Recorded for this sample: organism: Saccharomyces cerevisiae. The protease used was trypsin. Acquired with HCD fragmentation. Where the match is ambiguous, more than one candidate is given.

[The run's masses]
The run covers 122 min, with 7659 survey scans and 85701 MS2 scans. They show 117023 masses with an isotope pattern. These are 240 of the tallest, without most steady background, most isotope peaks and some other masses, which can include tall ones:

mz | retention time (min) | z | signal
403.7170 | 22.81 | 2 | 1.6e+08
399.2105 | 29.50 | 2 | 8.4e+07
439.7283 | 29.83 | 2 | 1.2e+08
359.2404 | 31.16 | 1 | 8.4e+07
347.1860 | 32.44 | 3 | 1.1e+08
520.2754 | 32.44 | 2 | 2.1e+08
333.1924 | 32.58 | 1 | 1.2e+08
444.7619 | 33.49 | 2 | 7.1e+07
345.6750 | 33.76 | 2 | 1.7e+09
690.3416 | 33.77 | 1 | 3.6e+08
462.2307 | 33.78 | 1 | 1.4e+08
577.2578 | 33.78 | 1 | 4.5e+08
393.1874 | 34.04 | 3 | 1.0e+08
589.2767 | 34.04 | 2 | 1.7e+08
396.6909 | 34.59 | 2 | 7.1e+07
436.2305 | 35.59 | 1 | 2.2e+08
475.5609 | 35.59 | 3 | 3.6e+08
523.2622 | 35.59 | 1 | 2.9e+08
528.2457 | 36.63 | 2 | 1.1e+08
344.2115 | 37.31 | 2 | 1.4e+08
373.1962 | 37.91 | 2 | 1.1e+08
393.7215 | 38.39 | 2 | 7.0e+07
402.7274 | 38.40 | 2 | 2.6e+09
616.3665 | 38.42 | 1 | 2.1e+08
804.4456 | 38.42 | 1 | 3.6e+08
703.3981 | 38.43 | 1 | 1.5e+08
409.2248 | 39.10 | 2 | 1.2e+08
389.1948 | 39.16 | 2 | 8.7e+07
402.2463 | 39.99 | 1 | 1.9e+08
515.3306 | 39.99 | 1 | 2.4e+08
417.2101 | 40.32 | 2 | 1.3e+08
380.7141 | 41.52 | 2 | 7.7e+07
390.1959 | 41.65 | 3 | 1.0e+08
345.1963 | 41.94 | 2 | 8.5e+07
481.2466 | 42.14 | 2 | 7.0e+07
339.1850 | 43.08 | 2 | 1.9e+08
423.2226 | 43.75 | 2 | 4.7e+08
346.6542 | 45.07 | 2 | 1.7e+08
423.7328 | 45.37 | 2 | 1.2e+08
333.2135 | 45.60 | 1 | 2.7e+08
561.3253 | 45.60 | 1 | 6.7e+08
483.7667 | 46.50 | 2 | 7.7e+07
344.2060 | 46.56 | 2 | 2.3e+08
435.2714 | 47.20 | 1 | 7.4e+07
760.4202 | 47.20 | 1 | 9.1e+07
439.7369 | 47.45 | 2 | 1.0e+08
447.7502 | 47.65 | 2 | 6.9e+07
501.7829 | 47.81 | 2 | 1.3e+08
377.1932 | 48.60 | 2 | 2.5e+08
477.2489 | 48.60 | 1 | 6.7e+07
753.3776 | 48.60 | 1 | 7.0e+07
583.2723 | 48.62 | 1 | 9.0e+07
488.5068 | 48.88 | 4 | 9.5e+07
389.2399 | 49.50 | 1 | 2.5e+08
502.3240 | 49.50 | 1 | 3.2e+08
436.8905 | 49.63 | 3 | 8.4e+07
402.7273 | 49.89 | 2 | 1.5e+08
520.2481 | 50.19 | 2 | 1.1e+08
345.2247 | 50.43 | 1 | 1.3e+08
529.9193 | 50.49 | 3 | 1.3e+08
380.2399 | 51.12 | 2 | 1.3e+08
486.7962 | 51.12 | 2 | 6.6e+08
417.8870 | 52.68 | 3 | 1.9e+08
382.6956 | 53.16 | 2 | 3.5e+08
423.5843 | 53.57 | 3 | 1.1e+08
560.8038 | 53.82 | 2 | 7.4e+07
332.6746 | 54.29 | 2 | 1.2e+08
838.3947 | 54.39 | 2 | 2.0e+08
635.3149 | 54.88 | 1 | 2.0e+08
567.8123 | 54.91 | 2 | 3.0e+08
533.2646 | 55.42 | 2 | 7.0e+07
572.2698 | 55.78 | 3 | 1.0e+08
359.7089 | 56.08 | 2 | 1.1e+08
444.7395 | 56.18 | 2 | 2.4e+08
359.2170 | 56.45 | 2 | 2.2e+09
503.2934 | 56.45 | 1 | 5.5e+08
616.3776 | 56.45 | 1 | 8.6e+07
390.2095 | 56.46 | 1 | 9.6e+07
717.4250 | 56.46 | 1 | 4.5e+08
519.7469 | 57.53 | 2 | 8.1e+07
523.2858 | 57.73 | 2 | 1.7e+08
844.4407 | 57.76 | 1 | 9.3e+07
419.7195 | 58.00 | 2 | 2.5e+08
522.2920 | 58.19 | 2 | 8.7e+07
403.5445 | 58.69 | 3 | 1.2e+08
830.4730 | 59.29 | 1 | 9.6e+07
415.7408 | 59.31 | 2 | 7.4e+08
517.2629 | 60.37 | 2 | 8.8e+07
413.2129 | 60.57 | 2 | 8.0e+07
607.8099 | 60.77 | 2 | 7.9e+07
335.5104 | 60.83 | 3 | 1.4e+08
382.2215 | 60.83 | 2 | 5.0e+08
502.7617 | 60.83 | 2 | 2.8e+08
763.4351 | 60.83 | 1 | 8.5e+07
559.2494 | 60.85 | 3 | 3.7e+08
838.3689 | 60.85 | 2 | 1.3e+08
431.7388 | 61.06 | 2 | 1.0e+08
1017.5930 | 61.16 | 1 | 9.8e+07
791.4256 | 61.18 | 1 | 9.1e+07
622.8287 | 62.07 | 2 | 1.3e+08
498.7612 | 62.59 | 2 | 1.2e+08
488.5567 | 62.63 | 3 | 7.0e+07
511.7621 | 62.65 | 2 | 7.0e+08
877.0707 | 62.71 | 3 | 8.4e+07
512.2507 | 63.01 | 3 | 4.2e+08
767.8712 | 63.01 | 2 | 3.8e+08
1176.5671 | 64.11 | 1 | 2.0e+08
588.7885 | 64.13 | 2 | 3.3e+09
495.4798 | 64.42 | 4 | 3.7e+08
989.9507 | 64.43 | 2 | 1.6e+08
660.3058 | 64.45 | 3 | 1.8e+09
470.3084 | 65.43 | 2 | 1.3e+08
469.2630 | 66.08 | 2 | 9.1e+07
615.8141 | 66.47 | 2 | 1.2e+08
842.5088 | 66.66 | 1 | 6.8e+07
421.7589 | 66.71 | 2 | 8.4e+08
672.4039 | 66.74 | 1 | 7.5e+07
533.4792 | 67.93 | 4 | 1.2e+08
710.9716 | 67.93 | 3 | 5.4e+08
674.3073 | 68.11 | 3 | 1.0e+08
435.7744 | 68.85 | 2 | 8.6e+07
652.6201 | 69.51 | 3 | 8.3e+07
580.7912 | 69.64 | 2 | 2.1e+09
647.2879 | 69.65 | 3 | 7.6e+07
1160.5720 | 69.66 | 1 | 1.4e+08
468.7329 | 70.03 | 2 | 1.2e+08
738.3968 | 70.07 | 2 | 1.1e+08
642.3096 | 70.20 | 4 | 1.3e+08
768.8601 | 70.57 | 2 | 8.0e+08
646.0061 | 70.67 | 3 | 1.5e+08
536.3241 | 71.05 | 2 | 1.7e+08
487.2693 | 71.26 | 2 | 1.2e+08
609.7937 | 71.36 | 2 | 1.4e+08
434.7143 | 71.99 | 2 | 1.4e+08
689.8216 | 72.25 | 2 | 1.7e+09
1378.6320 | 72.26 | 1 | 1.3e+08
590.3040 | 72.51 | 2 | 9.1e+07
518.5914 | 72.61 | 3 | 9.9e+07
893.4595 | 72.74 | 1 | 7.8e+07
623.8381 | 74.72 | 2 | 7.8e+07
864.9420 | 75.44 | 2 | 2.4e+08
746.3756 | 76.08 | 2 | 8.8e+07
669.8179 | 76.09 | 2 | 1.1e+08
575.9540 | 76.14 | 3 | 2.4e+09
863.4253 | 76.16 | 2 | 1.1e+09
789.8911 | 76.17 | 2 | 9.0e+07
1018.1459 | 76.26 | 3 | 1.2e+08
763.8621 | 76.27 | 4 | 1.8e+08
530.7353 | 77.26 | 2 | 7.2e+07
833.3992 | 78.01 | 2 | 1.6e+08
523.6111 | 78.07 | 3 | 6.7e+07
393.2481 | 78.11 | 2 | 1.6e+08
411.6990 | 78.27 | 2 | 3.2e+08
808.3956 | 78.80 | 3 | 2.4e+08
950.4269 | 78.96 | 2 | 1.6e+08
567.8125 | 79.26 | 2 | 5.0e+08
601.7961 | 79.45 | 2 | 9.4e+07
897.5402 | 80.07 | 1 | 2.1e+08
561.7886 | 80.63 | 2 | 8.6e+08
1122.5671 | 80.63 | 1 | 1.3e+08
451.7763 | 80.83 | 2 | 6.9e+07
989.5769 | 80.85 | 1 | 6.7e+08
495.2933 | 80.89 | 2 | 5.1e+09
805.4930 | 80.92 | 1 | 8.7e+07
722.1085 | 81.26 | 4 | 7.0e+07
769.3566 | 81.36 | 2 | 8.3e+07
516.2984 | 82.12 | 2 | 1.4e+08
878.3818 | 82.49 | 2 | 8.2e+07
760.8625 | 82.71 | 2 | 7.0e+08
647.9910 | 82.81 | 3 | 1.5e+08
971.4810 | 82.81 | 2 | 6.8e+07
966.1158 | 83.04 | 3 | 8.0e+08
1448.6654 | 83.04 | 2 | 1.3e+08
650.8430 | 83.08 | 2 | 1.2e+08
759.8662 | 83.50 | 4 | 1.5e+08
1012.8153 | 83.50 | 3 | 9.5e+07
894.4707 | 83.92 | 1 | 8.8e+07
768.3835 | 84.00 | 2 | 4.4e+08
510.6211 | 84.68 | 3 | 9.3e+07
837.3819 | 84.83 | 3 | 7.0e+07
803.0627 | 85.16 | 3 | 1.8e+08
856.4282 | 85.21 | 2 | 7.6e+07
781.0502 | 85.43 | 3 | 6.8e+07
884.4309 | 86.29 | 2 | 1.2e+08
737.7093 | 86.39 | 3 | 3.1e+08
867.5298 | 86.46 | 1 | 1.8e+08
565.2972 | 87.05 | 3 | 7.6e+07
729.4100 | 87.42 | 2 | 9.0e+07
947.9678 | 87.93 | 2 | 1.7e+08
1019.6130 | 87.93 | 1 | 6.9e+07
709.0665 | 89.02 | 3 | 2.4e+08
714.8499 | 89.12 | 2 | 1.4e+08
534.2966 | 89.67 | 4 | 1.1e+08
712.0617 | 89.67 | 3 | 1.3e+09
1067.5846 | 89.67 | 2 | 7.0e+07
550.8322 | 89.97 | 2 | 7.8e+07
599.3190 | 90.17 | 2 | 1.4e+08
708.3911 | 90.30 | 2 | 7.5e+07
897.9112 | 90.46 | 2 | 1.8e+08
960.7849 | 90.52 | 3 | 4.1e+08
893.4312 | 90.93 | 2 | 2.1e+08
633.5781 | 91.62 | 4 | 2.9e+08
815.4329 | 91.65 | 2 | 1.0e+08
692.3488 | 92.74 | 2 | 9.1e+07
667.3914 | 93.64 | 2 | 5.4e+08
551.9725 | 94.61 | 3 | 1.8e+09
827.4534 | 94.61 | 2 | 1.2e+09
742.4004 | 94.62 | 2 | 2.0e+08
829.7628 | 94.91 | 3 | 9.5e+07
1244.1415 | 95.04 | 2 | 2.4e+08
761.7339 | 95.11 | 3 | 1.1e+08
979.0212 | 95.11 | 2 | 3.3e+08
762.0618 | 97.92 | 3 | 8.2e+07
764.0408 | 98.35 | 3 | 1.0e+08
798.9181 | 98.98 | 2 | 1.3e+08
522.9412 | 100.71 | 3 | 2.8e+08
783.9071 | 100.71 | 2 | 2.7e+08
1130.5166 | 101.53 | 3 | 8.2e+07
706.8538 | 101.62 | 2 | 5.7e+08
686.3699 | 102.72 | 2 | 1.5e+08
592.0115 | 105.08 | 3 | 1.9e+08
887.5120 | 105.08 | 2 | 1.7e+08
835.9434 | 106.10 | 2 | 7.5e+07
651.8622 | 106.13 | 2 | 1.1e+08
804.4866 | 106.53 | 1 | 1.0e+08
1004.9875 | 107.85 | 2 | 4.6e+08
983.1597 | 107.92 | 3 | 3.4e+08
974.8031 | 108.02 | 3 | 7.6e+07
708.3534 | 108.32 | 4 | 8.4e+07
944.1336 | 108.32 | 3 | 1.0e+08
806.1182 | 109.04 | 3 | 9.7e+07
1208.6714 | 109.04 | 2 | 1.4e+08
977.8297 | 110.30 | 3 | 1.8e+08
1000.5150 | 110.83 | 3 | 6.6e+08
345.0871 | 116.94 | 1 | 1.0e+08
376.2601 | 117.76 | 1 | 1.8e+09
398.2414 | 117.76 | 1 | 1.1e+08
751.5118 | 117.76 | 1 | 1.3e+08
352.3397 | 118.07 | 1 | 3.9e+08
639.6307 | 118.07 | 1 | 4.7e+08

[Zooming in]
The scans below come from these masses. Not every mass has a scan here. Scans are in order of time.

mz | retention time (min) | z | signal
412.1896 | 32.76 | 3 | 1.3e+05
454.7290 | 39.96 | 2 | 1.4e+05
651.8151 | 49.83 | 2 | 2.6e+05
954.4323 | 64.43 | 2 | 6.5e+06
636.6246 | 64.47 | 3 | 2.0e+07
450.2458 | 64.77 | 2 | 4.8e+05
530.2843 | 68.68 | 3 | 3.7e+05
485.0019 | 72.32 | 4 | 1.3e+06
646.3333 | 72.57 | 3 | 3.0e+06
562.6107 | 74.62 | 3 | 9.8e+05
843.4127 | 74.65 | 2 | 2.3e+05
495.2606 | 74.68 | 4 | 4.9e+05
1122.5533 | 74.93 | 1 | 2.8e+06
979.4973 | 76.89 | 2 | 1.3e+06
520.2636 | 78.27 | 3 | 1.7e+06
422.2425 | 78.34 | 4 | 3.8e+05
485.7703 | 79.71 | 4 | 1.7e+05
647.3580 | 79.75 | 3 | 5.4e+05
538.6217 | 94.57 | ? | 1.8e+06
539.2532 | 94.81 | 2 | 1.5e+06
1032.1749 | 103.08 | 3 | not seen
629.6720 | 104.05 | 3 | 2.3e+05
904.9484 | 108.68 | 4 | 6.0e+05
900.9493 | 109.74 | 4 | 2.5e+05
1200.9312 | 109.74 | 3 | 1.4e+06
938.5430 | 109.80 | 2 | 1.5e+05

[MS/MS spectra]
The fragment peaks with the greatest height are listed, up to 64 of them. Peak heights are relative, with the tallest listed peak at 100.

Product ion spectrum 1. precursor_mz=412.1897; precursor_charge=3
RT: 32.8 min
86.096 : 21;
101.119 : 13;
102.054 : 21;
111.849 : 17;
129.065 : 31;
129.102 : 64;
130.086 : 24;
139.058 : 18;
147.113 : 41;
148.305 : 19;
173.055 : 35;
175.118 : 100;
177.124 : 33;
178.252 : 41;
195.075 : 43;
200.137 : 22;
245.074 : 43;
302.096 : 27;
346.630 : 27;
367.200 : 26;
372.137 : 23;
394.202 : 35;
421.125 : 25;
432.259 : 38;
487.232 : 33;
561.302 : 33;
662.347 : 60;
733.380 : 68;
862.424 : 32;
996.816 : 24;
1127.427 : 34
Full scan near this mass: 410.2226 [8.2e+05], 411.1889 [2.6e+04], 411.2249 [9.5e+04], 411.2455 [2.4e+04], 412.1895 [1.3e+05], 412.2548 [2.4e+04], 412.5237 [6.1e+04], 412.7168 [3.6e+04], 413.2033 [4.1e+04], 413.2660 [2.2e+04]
Identified fragments: 102.054 is E immonium, 129.065 is b2, 175.118 is y1, 302.096 is internal GDE, 367.200 is y6²⁺, 432.259 is y3, 487.232 is y8-H2O²⁺, 561.302 is y4, 662.347 is y5, 733.380 is y6, 862.424 is y7
Assignment: AGDEEATEEKR [99%]

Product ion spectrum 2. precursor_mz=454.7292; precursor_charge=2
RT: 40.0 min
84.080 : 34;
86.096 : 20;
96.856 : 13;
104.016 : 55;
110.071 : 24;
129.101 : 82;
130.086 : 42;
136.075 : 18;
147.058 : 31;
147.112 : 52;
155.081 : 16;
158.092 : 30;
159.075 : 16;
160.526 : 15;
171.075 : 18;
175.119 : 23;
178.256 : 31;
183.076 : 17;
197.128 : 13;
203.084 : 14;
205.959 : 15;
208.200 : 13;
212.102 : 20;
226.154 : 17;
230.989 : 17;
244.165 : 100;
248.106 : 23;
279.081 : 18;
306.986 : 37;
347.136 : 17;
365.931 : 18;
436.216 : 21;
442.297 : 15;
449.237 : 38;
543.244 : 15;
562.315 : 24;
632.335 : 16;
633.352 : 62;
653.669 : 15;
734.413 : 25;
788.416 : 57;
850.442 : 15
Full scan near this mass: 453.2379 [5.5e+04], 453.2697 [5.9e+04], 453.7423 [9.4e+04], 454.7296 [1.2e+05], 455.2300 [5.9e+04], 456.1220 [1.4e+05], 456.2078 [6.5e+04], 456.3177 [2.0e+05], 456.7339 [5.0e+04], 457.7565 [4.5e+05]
Identified fragments: 84.080 is K-NH3 immonium, 86.096 is L/I immonium, 129.101 is y1-H2O, 130.086 is y1-NH3, 147.058 is a1, 147.112 is y1, 248.106 is a2, 347.136 is b3, 449.237 is y5, 562.315 is y6, 633.352 is y7
Assignment: C[+71.0371]TAIGSGTK [90%]

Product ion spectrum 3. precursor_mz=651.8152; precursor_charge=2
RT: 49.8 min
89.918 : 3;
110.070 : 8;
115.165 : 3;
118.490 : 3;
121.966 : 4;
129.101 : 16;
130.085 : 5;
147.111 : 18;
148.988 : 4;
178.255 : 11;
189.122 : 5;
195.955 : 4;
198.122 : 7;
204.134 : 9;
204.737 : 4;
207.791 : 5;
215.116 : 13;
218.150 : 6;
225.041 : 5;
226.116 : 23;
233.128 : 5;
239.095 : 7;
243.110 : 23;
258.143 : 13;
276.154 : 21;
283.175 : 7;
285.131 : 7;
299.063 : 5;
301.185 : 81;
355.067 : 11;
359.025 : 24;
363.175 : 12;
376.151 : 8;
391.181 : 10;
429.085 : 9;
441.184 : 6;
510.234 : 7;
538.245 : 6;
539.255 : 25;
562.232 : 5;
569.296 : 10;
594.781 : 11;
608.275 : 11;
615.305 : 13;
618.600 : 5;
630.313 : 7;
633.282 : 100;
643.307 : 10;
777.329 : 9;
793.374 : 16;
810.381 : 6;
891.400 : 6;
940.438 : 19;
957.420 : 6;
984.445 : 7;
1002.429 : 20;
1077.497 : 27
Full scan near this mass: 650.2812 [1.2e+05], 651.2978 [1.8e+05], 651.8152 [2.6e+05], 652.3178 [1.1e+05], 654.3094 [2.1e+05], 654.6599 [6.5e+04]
Identified fragments: 110.070 is H immonium, 129.101 is y1-H2O, 130.085 is y1-NH3, 147.111 is y1, 198.122 is a2, 204.134 is y2, 226.116 is b2, 283.175 is y3-H2O, 285.131 is internal HF, 301.185 is y3, 363.175 is b3, 510.234 is b4, 539.255 is y9²⁺, 562.232 is internal HFYN, 630.313 is y6, 793.374 is y7, 940.438 is y8, 1002.429 is b8, 1077.497 is y9
Assignment: PQHFYNSQPGK [99%]

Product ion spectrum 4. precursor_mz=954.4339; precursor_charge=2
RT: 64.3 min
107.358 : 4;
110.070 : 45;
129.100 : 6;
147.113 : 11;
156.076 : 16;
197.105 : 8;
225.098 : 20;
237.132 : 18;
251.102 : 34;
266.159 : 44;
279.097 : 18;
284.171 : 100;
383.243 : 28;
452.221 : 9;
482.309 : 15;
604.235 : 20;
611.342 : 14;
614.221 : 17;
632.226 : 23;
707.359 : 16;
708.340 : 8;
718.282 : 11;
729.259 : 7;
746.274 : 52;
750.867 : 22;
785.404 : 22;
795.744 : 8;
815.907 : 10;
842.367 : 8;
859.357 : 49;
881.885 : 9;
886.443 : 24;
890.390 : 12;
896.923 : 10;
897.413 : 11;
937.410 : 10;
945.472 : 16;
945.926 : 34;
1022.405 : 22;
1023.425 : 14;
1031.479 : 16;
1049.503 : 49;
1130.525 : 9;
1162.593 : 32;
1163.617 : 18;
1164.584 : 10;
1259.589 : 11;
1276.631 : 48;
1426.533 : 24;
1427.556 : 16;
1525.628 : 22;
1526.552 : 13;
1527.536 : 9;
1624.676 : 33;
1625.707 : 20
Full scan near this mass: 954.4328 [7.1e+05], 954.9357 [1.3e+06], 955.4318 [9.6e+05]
Identified fragments: 110.070 is H immonium, 147.113 is y1, 225.098 is internal SH, 237.132 is internal VH, 251.102 is a2, 266.159 is y2-H2O, 279.097 is b2, 284.171 is y2, 383.243 is y3, 452.221 is internal SHNL, 482.309 is y4, 604.235 is a5, 611.342 is y5, 614.221 is b5-H2O, 632.226 is b5, 707.359 is y11²⁺, 718.282 is a6, 729.259 is b6-NH3, 746.274 is b6, 750.867 is y12²⁺, 785.404 is y6, 859.357 is b7, 886.443 is y7, 896.923 is y14²⁺, 945.926 is precursor-NH3²⁺, 1022.405 is b8, 1031.479 is y8-H2O, 1049.503 is y8, 1162.593 is y9, 1259.589 is y10-NH3, 1276.631 is y10, 1426.533 is b11, 1525.628 is b12, 1624.676 is b13
Assignment: DYESHNLYTC[+71.0371]EVVHK [90%]

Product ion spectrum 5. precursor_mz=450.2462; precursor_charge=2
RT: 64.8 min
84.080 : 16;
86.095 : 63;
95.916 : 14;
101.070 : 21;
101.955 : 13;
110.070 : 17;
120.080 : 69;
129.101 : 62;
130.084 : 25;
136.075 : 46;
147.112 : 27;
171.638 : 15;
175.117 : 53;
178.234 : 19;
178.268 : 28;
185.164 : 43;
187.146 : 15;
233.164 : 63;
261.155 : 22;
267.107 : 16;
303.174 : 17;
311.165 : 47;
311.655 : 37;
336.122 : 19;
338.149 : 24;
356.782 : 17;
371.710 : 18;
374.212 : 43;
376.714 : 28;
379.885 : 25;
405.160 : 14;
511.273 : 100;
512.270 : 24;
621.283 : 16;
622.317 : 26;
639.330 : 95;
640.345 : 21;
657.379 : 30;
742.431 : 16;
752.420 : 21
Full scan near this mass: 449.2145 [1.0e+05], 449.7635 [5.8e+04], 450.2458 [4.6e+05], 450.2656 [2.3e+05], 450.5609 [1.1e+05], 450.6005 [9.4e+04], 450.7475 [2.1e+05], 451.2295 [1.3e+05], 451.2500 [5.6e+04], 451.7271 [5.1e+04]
Identified fragments: 86.095 is L/I immonium, 101.070 is Q immonium, 110.070 is H immonium, 120.080 is F immonium, 175.117 is y1, 233.164 is a2, 261.155 is b2, 303.174 is y2, 311.655 is y5-NH3²⁺, 374.212 is y3, 376.714 is y6²⁺, 511.273 is y4, 622.317 is y5-NH3, 639.330 is y5, 752.420 is y6
Assignment: FLQHAQR [99%]

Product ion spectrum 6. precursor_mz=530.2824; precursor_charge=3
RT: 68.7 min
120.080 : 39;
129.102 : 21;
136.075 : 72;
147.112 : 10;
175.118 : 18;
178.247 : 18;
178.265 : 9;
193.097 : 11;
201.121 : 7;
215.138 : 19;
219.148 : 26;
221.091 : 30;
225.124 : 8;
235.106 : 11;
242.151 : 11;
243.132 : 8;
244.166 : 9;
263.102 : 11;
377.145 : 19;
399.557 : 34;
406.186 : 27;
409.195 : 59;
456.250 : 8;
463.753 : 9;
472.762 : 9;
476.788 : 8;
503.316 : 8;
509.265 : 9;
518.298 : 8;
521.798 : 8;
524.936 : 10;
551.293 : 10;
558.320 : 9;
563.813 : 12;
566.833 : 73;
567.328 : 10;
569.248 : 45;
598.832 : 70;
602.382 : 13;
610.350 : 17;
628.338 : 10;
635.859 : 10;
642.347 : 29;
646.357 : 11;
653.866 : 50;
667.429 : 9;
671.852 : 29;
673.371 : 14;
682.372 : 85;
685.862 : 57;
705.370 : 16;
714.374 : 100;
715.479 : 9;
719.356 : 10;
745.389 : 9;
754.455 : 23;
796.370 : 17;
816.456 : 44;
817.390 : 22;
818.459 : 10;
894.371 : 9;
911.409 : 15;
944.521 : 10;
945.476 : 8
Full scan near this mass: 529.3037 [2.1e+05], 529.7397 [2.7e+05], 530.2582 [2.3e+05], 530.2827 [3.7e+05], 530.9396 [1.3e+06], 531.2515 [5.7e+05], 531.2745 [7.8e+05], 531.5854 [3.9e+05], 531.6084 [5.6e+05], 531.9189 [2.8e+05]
Identified fragments: 120.080 is F immonium, 129.102 is y1-H2O, 147.112 is y1, 219.148 is a2, 244.166 is y2, 563.813 is y11²⁺, 628.338 is y12²⁺, 667.429 is y6, 671.852 is y13²⁺, 745.389 is y14²⁺, 754.455 is y7
Assignment: VFSEN(deam)GSISAVRPPK [85%]

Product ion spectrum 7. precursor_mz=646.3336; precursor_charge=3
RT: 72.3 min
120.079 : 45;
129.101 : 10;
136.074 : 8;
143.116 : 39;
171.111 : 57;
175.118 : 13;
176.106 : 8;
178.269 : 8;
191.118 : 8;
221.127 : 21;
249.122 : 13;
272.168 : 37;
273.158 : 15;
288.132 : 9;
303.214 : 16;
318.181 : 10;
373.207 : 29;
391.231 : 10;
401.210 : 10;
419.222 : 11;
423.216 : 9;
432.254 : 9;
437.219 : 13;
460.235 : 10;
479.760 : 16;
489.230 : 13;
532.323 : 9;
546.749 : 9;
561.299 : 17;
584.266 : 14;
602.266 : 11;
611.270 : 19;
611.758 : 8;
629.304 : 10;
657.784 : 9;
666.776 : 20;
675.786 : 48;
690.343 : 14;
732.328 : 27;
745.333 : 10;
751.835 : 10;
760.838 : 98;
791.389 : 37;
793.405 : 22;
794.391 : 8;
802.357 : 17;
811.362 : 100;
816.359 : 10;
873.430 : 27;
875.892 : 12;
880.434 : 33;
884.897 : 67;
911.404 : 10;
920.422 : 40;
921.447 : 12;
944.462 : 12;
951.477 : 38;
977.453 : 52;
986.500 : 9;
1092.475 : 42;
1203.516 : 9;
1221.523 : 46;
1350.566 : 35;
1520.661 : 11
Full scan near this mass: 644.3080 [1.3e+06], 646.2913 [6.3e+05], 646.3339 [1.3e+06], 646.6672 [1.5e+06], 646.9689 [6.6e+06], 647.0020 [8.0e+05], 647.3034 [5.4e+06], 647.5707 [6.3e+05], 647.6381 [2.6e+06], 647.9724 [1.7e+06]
Identified fragments: 129.101 is y1-H2O, 136.074 is Y immonium, 273.158 is b3, 373.207 is y3, 437.219 is b8²⁺, 460.235 is y4, 793.405 is y7, 873.430 is b8, 880.434 is y8, 951.477 is y9, 986.500 is b9
Assignment: KGSKEDN(deam)LIASGYLSPEK [75%]

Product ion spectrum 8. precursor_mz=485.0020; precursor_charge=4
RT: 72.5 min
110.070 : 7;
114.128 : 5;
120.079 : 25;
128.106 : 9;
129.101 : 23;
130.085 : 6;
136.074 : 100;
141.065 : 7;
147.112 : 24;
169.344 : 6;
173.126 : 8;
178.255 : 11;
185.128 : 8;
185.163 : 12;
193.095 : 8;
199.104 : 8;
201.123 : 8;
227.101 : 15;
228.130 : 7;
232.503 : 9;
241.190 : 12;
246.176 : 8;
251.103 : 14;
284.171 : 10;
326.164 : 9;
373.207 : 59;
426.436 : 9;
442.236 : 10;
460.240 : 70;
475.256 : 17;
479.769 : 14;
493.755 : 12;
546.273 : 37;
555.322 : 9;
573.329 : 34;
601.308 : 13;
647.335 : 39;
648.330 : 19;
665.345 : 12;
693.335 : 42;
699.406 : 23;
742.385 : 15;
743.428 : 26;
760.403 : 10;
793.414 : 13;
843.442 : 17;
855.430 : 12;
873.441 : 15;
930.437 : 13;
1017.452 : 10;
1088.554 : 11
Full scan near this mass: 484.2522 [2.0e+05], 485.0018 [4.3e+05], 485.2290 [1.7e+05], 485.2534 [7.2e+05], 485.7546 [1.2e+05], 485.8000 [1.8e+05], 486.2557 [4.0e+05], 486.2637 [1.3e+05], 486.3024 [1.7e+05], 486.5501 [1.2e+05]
Identified fragments: 129.101 is y1-H2O, 130.085 is y1-NH3, 136.074 is Y immonium, 147.112 is y1, 185.128 is internal IA, 201.123 is internal LS, 227.101 is internal PE, 373.207 is y3, 442.236 is y4-H2O, 460.240 is y4, 493.755 is b9²⁺, 555.322 is y5-H2O, 573.329 is y5, 601.308 is b12²⁺, 793.414 is y7, 855.430 is b8-H2O, 873.441 is b8
Assignment: KGSKEDN(deam)LIASGYLSPEK [80%]

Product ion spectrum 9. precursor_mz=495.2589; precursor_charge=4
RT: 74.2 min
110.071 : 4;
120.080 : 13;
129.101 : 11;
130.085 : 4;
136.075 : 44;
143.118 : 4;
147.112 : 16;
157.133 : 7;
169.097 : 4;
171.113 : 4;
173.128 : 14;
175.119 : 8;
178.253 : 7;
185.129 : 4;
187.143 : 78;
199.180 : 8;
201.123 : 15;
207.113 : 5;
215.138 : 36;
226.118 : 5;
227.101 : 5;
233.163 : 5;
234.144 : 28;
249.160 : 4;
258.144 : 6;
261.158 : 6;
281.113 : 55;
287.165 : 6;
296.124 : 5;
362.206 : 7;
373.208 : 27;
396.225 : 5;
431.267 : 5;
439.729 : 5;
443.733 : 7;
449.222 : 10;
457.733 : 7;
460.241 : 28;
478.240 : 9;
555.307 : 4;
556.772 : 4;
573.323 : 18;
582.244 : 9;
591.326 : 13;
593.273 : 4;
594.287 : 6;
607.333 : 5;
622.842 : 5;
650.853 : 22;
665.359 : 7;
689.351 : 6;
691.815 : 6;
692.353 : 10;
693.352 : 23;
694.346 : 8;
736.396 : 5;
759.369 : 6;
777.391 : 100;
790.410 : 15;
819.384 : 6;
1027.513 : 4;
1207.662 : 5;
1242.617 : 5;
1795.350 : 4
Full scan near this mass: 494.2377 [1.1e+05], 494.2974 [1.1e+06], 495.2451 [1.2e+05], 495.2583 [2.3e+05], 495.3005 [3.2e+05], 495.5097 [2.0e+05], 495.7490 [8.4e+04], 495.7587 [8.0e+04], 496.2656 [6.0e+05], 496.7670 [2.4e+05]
Identified fragments: 129.101 is y1-H2O, 130.085 is y1-NH3, 136.075 is Y immonium, 143.118 is a1, 147.112 is y1, 171.113 is b1, 258.144 is y2-H2O, 287.165 is y5²⁺, 373.208 is y3, 449.222 is b8-NH3²⁺, 457.733 is b8²⁺, 460.241 is y4, 555.307 is y5-H2O, 573.323 is y5, 694.346 is b13-H2O²⁺, 736.396 is y6, 759.369 is y14-H2O²⁺, 1242.617 is b12
Assignment: (ac)-KGSKEDNLIASGYLSPEK [30%]

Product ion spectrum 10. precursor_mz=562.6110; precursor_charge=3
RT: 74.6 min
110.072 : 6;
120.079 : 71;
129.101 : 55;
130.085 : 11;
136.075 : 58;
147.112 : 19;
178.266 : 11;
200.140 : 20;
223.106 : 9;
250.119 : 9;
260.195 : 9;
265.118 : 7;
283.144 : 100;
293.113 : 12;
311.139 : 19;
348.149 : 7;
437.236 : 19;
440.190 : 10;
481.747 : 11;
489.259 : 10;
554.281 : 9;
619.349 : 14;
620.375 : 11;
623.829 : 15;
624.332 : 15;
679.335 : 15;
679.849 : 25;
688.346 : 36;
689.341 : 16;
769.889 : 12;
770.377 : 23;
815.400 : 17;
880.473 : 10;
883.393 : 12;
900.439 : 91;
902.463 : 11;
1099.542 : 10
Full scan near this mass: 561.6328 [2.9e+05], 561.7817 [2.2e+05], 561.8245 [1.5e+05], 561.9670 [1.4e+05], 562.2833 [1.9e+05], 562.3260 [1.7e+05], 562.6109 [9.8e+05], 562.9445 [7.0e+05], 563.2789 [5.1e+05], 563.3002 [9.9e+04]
Identified fragments: 120.079 is F immonium, 129.101 is y1-H2O, 130.085 is y1-NH3, 136.075 is Y immonium, 147.112 is y1, 200.140 is internal AK, 260.195 is y2, 265.118 is internal YE-CO, 283.144 is a2, 293.113 is internal YE, 311.139 is b2, 440.190 is b3, 623.829 is y11²⁺, 624.332 is y11²⁺ M+1, 679.335 is y12-H2O²⁺, 688.346 is y12²⁺, 689.341 is y6, 769.889 is y13²⁺, 900.439 is y8
Assignment: FYEFAKPNDENALK [99%]

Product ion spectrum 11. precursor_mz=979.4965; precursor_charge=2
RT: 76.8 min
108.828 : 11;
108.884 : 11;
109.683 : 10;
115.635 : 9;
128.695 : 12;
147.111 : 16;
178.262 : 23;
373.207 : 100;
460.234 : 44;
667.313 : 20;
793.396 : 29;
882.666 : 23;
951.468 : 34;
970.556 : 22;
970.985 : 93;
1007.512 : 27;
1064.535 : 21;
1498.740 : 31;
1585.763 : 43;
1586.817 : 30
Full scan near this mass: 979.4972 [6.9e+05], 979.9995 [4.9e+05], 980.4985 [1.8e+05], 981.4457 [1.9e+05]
Identified fragments: 147.111 is y1, 373.207 is y3, 460.234 is y4, 667.313 is b6, 793.396 is y7, 951.468 is y9, 970.985 is precursor-NH3²⁺, 1007.512 is b9, 1064.535 is y10, 1498.740 is b14, 1585.763 is b15
Assignment: KGSKEDNLIASGYLSPEK plus a sodium ion in place of a proton (+21.982 Da), site not determined [40%]

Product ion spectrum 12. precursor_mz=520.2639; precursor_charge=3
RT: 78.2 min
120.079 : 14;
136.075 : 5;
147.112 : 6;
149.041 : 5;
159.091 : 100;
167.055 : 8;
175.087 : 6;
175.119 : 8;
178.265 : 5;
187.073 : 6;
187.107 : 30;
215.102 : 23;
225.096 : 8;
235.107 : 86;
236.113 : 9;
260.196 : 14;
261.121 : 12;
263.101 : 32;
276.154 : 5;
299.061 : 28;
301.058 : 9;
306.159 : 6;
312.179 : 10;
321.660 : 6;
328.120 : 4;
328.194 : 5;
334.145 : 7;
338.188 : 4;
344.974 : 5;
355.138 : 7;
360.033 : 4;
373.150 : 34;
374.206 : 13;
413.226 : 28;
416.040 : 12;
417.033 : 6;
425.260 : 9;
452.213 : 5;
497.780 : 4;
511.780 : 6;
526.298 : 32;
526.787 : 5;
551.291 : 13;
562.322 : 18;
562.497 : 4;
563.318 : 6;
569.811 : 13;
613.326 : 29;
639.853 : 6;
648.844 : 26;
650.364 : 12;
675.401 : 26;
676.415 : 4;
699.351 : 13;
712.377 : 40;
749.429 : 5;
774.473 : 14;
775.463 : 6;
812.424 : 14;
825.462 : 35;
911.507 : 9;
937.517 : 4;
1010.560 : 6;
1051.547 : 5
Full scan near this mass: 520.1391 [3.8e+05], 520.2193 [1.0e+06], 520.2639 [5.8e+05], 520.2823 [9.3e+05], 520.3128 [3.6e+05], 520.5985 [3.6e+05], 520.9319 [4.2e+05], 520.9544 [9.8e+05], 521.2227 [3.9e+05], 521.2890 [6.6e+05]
Identified fragments: 120.079 is F immonium, 136.075 is Y immonium, 175.119 is y1, 235.107 is a2, 236.113 is a2 M+1, 263.101 is b2, 312.179 is y2, 334.145 is b3, 425.260 is y3, 497.780 is y8²⁺, 526.298 is y9²⁺, 562.322 is y4, 569.811 is y10²⁺, 613.326 is y11²⁺, 648.844 is y12²⁺, 675.401 is y5, 774.473 is y6
Assignment: DFASSGGYVLHLHR [99%]

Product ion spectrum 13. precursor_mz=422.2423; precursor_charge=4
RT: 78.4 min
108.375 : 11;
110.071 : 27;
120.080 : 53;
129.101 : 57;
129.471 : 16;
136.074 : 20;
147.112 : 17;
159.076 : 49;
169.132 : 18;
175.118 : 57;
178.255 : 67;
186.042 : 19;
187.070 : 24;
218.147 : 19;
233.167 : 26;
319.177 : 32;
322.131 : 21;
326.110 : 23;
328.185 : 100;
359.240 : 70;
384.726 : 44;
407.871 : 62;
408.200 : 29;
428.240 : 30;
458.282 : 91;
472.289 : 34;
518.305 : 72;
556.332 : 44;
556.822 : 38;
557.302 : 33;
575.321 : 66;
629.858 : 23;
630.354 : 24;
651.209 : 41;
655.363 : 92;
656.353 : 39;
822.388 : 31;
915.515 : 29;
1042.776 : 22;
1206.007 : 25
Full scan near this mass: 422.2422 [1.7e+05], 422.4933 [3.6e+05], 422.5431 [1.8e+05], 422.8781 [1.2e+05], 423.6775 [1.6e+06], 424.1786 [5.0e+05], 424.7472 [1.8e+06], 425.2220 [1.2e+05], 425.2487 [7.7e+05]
Identified fragments: 110.071 is H immonium, 120.080 is F immonium, 159.076 is a2, 175.118 is y1, 187.070 is b2, 319.177 is y5-H2O²⁺, 328.185 is y5²⁺, 384.726 is y6²⁺, 472.289 is internal KFPV, 518.305 is y4, 557.302 is b5-H2O, 575.321 is b5, 629.858 is y10²⁺, 630.354 is y10²⁺ M+1, 655.363 is y5, 915.515 is y7
Assignment: DAIKFPVFIHSQKR [99%]

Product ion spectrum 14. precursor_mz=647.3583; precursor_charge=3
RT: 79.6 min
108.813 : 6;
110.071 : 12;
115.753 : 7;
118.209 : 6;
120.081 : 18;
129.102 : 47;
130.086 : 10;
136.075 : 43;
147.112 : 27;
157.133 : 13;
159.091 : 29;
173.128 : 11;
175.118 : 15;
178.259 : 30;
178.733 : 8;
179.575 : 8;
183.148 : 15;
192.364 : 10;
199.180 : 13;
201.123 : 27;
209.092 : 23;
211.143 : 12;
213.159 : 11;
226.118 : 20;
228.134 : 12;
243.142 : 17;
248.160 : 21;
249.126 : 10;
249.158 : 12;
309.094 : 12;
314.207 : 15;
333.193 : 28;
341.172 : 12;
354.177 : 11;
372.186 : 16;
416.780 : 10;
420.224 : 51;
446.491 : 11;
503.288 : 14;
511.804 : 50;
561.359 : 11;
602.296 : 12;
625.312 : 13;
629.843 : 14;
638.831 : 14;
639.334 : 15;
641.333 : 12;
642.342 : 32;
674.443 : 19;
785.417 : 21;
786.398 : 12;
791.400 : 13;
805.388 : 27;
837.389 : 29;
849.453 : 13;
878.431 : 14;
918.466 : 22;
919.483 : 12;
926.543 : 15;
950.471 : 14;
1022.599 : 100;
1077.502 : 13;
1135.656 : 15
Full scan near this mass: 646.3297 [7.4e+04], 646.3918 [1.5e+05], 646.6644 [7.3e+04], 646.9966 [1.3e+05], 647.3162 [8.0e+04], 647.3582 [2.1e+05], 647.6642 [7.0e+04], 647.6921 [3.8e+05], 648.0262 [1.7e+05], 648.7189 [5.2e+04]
Identified fragments: 110.071 is H immonium, 129.102 is y1-H2O, 130.086 is y1-NH3, 136.075 is Y immonium, 147.112 is y1, 226.118 is b2-NH3, 243.142 is b2, 248.160 is y2, 314.207 is internal LIS, 354.177 is b3-H2O, 372.186 is b3, 503.288 is y9-NH3²⁺, 511.804 is y9²⁺, 561.359 is y5, 674.443 is y6, 805.388 is b7, 849.453 is y15²⁺, 918.466 is b8, 1022.599 is y9
Assignment: NKEVNGYIPNHLISLTK [99%]

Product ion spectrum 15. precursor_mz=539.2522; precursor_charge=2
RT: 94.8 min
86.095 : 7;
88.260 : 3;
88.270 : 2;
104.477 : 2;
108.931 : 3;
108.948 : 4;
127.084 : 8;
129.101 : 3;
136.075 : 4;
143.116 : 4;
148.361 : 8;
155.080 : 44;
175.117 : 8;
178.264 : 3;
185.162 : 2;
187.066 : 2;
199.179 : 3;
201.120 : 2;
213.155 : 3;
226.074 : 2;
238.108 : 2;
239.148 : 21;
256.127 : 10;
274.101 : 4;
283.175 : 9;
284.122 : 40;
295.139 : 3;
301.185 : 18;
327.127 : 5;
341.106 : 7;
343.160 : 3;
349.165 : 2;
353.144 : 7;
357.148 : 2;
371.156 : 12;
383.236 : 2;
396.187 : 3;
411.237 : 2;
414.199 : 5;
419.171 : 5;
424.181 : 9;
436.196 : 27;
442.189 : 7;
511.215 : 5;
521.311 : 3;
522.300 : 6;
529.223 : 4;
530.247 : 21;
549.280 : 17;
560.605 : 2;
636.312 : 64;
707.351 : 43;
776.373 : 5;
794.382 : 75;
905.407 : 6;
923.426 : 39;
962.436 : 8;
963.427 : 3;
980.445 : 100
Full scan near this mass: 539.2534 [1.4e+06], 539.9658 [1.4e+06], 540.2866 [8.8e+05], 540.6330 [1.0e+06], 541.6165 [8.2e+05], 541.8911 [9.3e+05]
Identified fragments: 86.095 is L/I immonium, 127.084 is a2, 155.080 is b2, 175.117 is y1, 256.127 is a3, 274.101 is internal GES, 284.122 is b3, 343.160 is a4, 349.165 is y2, 353.144 is b4-H2O, 371.156 is b4, 414.199 is a5, 419.171 is y3-NH3, 424.181 is b5-H2O, 436.196 is y3, 442.189 is b5, 511.215 is b6-H2O, 529.223 is b6, 530.247 is precursor-H2O²⁺, 549.280 is y4, 636.312 is y5, 707.351 is y6, 776.373 is y7-H2O, 794.382 is y7, 905.407 is y8-H2O, 923.426 is y8, 962.436 is y9-H2O, 963.427 is y9-NH3, 980.445 is y9
Assignment: PGESASISC[+71.0371]R [90%]

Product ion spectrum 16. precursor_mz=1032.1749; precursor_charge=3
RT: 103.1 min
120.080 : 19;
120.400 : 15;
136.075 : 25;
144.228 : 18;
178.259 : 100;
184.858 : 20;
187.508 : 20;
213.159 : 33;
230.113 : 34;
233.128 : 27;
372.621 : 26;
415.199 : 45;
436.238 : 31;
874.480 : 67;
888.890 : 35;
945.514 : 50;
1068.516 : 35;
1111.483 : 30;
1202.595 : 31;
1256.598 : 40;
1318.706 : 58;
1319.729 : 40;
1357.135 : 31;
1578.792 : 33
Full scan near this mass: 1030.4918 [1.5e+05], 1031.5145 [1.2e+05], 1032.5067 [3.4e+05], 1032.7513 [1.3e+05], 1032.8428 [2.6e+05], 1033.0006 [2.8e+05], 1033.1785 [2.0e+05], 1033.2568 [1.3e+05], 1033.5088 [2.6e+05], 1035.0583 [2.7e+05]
Identified fragments: 120.080 is F immonium, 136.075 is Y immonium, 233.128 is a2, 436.238 is y4, 874.480 is y8, 888.890 is b17²⁺, 945.514 is y9, 1111.483 is b10, 1318.706 is y12
Assignment: YPFEDGVTMAHGIVGSDPYLAPEVITSTK [60%]

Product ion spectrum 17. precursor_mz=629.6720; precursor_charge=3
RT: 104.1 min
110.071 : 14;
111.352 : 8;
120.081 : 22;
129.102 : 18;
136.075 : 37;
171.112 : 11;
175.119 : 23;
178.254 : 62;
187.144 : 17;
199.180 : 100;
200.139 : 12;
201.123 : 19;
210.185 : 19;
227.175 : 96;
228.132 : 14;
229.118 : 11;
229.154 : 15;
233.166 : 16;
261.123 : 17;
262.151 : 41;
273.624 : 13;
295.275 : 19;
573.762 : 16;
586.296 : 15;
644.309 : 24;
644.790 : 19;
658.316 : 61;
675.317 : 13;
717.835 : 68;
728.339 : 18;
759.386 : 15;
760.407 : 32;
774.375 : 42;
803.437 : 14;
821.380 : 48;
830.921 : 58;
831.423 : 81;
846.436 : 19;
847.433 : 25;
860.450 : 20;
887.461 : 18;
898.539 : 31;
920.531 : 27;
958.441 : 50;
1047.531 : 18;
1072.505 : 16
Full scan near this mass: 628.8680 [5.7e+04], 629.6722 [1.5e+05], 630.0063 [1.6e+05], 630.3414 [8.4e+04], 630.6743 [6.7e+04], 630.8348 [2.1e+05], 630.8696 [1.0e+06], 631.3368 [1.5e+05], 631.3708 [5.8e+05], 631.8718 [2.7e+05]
Identified fragments: 110.071 is H immonium, 120.081 is F immonium, 136.075 is Y immonium, 175.119 is y1, 199.180 is a2, 227.175 is b2, 261.123 is internal YP, 644.309 is y10²⁺, 658.316 is y5, 717.835 is y11²⁺, 774.375 is y12²⁺, 821.380 is y6, 830.921 is y13²⁺, 831.423 is y13²⁺ M+1, 887.461 is y14²⁺, 958.441 is y7
Assignment: ILLIFSELHYPQEER [99%]

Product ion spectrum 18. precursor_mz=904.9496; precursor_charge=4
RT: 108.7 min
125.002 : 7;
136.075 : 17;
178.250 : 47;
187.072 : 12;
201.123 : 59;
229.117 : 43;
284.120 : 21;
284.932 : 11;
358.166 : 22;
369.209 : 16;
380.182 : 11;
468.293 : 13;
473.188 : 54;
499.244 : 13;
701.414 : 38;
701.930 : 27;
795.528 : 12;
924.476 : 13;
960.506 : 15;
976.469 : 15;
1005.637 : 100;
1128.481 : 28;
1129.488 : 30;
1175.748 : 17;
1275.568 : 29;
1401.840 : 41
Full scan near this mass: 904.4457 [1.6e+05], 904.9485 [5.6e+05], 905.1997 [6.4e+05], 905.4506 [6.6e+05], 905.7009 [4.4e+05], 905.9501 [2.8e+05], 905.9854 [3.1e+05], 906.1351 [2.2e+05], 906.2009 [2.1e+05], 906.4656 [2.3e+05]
Identified fragments: 136.075 is Y immonium, 187.072 is internal EG, 201.123 is a2, 229.117 is b2, 358.166 is b3, 468.293 is y4, 473.188 is b4, 701.414 is y13²⁺, 1005.637 is y9, 1175.748 is y11, 1401.840 is y13
Assignment: DLEDIGAGDQGIM(ox)FGYATDETPEGLPLTILLAHK [60%]

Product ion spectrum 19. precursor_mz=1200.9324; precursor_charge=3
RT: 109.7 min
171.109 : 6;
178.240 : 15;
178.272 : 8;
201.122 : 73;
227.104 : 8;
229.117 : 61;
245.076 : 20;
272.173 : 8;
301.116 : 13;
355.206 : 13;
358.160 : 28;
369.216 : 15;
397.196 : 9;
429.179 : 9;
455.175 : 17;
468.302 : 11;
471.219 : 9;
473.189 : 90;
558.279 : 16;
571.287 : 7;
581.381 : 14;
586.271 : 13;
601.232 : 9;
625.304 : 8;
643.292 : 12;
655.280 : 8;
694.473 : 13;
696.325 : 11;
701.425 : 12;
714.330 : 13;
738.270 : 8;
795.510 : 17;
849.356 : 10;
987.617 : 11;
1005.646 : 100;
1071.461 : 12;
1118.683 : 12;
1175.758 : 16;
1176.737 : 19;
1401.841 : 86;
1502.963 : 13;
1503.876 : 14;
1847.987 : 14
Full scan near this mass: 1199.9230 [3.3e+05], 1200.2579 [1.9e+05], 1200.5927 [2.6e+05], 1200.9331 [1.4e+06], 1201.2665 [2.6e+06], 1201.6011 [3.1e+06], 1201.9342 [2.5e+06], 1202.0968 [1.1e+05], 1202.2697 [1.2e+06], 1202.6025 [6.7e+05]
Identified fragments: 201.122 is a2, 227.104 is internal PE, 229.117 is b2, 245.076 is internal ED, 301.116 is internal GDQ, 355.206 is y3, 358.160 is b3, 455.175 is b4-H2O, 468.302 is y4, 473.189 is b4, 558.279 is a5, 581.381 is y5, 586.271 is b5, 643.292 is b6, 694.473 is y6, 696.325 is b7-H2O, 701.425 is y13²⁺, 714.330 is b7, 795.510 is y7, 987.617 is y9-H2O, 1005.646 is y9, 1071.461 is b11, 1175.758 is y11, 1401.841 is y13, 1847.987 is y17
Assignment: DLEDIGAGDQGIMFGYATDETPEGLPLTILLAHK [90%]

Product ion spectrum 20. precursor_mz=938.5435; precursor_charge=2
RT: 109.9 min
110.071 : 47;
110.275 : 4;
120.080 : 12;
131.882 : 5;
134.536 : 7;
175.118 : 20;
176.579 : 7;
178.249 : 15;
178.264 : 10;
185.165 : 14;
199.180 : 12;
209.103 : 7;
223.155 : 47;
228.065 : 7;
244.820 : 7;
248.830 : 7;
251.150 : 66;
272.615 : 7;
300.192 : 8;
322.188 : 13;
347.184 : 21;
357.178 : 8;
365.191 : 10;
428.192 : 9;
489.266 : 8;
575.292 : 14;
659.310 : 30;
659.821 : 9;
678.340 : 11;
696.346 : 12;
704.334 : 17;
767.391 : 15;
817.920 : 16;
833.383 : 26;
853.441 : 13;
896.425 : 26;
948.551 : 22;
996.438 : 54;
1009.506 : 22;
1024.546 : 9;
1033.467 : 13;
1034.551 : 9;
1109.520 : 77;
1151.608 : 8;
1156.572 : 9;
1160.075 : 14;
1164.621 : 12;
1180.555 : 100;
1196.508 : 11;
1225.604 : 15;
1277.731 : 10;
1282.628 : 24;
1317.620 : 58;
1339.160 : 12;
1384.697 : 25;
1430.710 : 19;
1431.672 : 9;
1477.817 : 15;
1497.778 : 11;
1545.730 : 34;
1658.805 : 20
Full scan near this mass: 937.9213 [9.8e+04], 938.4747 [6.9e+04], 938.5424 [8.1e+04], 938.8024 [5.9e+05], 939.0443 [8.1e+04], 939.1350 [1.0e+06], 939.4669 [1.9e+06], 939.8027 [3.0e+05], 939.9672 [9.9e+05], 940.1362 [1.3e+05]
Identified fragments: 175.118 is y1, 300.192 is b3, 948.551 is y8, 1164.621 is y10, 1477.817 is y13
Assignment: SVLVSIITDPTYVLLSR [90%]
Probable co-eluting peptide: HLNMTVAELFLDIHAIYEEQQGSR/3 at m/z 938.80, with 251.150 is b2, 365.191 is b3, 575.292 is y5, 696.346 is b6, 704.334 is y6, 896.425 is b8, 996.438 is y8, 1009.506 is b9, 1109.520 is y9, 1156.572 is b10, 1180.555 is y10, 1317.620 is y11, 1384.697 is b12, 1497.778 is b13, 1545.730 is y13, 1658.805 is y14

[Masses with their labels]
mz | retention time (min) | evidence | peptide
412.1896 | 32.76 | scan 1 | AGDEEATEEKR
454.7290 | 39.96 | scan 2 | C[+71.0371]TAIGSGTK
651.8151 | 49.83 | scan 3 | PQHFYNSQPGK
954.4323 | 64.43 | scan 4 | DYESHNLYTC[+71.0371]EVVHK
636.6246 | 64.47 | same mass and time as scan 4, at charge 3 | DYESHNLYTC[+71.0371]EVVHK
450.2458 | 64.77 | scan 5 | FLQHAQR
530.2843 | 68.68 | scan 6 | VFSEN(deam)GSISAVRPPK
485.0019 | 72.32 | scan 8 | KGSKEDN(deam)LIASGYLSPEK (uncertain)
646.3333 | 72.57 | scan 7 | KGSKEDN(deam)LIASGYLSPEK (uncertain)
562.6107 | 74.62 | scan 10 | FYEFAKPNDENALK
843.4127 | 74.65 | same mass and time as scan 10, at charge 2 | FYEFAKPNDENALK
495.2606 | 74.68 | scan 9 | (ac)-KGSKEDNLIASGYLSPEK (only a guess)
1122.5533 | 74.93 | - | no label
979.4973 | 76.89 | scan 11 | KGSKEDNLIASGYLSPEK plus a sodium ion in place of a proton (+21.982 Da), site not determined (only a guess)
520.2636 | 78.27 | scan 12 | DFASSGGYVLHLHR
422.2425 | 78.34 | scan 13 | DAIKFPVFIHSQKR
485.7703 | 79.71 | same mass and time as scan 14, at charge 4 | NKEVNGYIPNHLISLTK
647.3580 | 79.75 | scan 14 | NKEVNGYIPNHLISLTK
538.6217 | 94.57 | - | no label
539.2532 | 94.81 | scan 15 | PGESASISC[+71.0371]R
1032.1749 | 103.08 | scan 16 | YPFEDGVTMAHGIVGSDPYLAPEVITSTK (uncertain)
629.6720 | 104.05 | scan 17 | ILLIFSELHYPQEER
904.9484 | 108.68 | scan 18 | DLEDIGAGDQGIM(ox)FGYATDETPEGLPLTILLAHK (uncertain)
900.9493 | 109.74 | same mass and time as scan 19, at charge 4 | DLEDIGAGDQGIMFGYATDETPEGLPLTILLAHK
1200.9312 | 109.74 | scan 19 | DLEDIGAGDQGIMFGYATDETPEGLPLTILLAHK
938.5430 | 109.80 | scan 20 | SVLVSIITDPTYVLLSR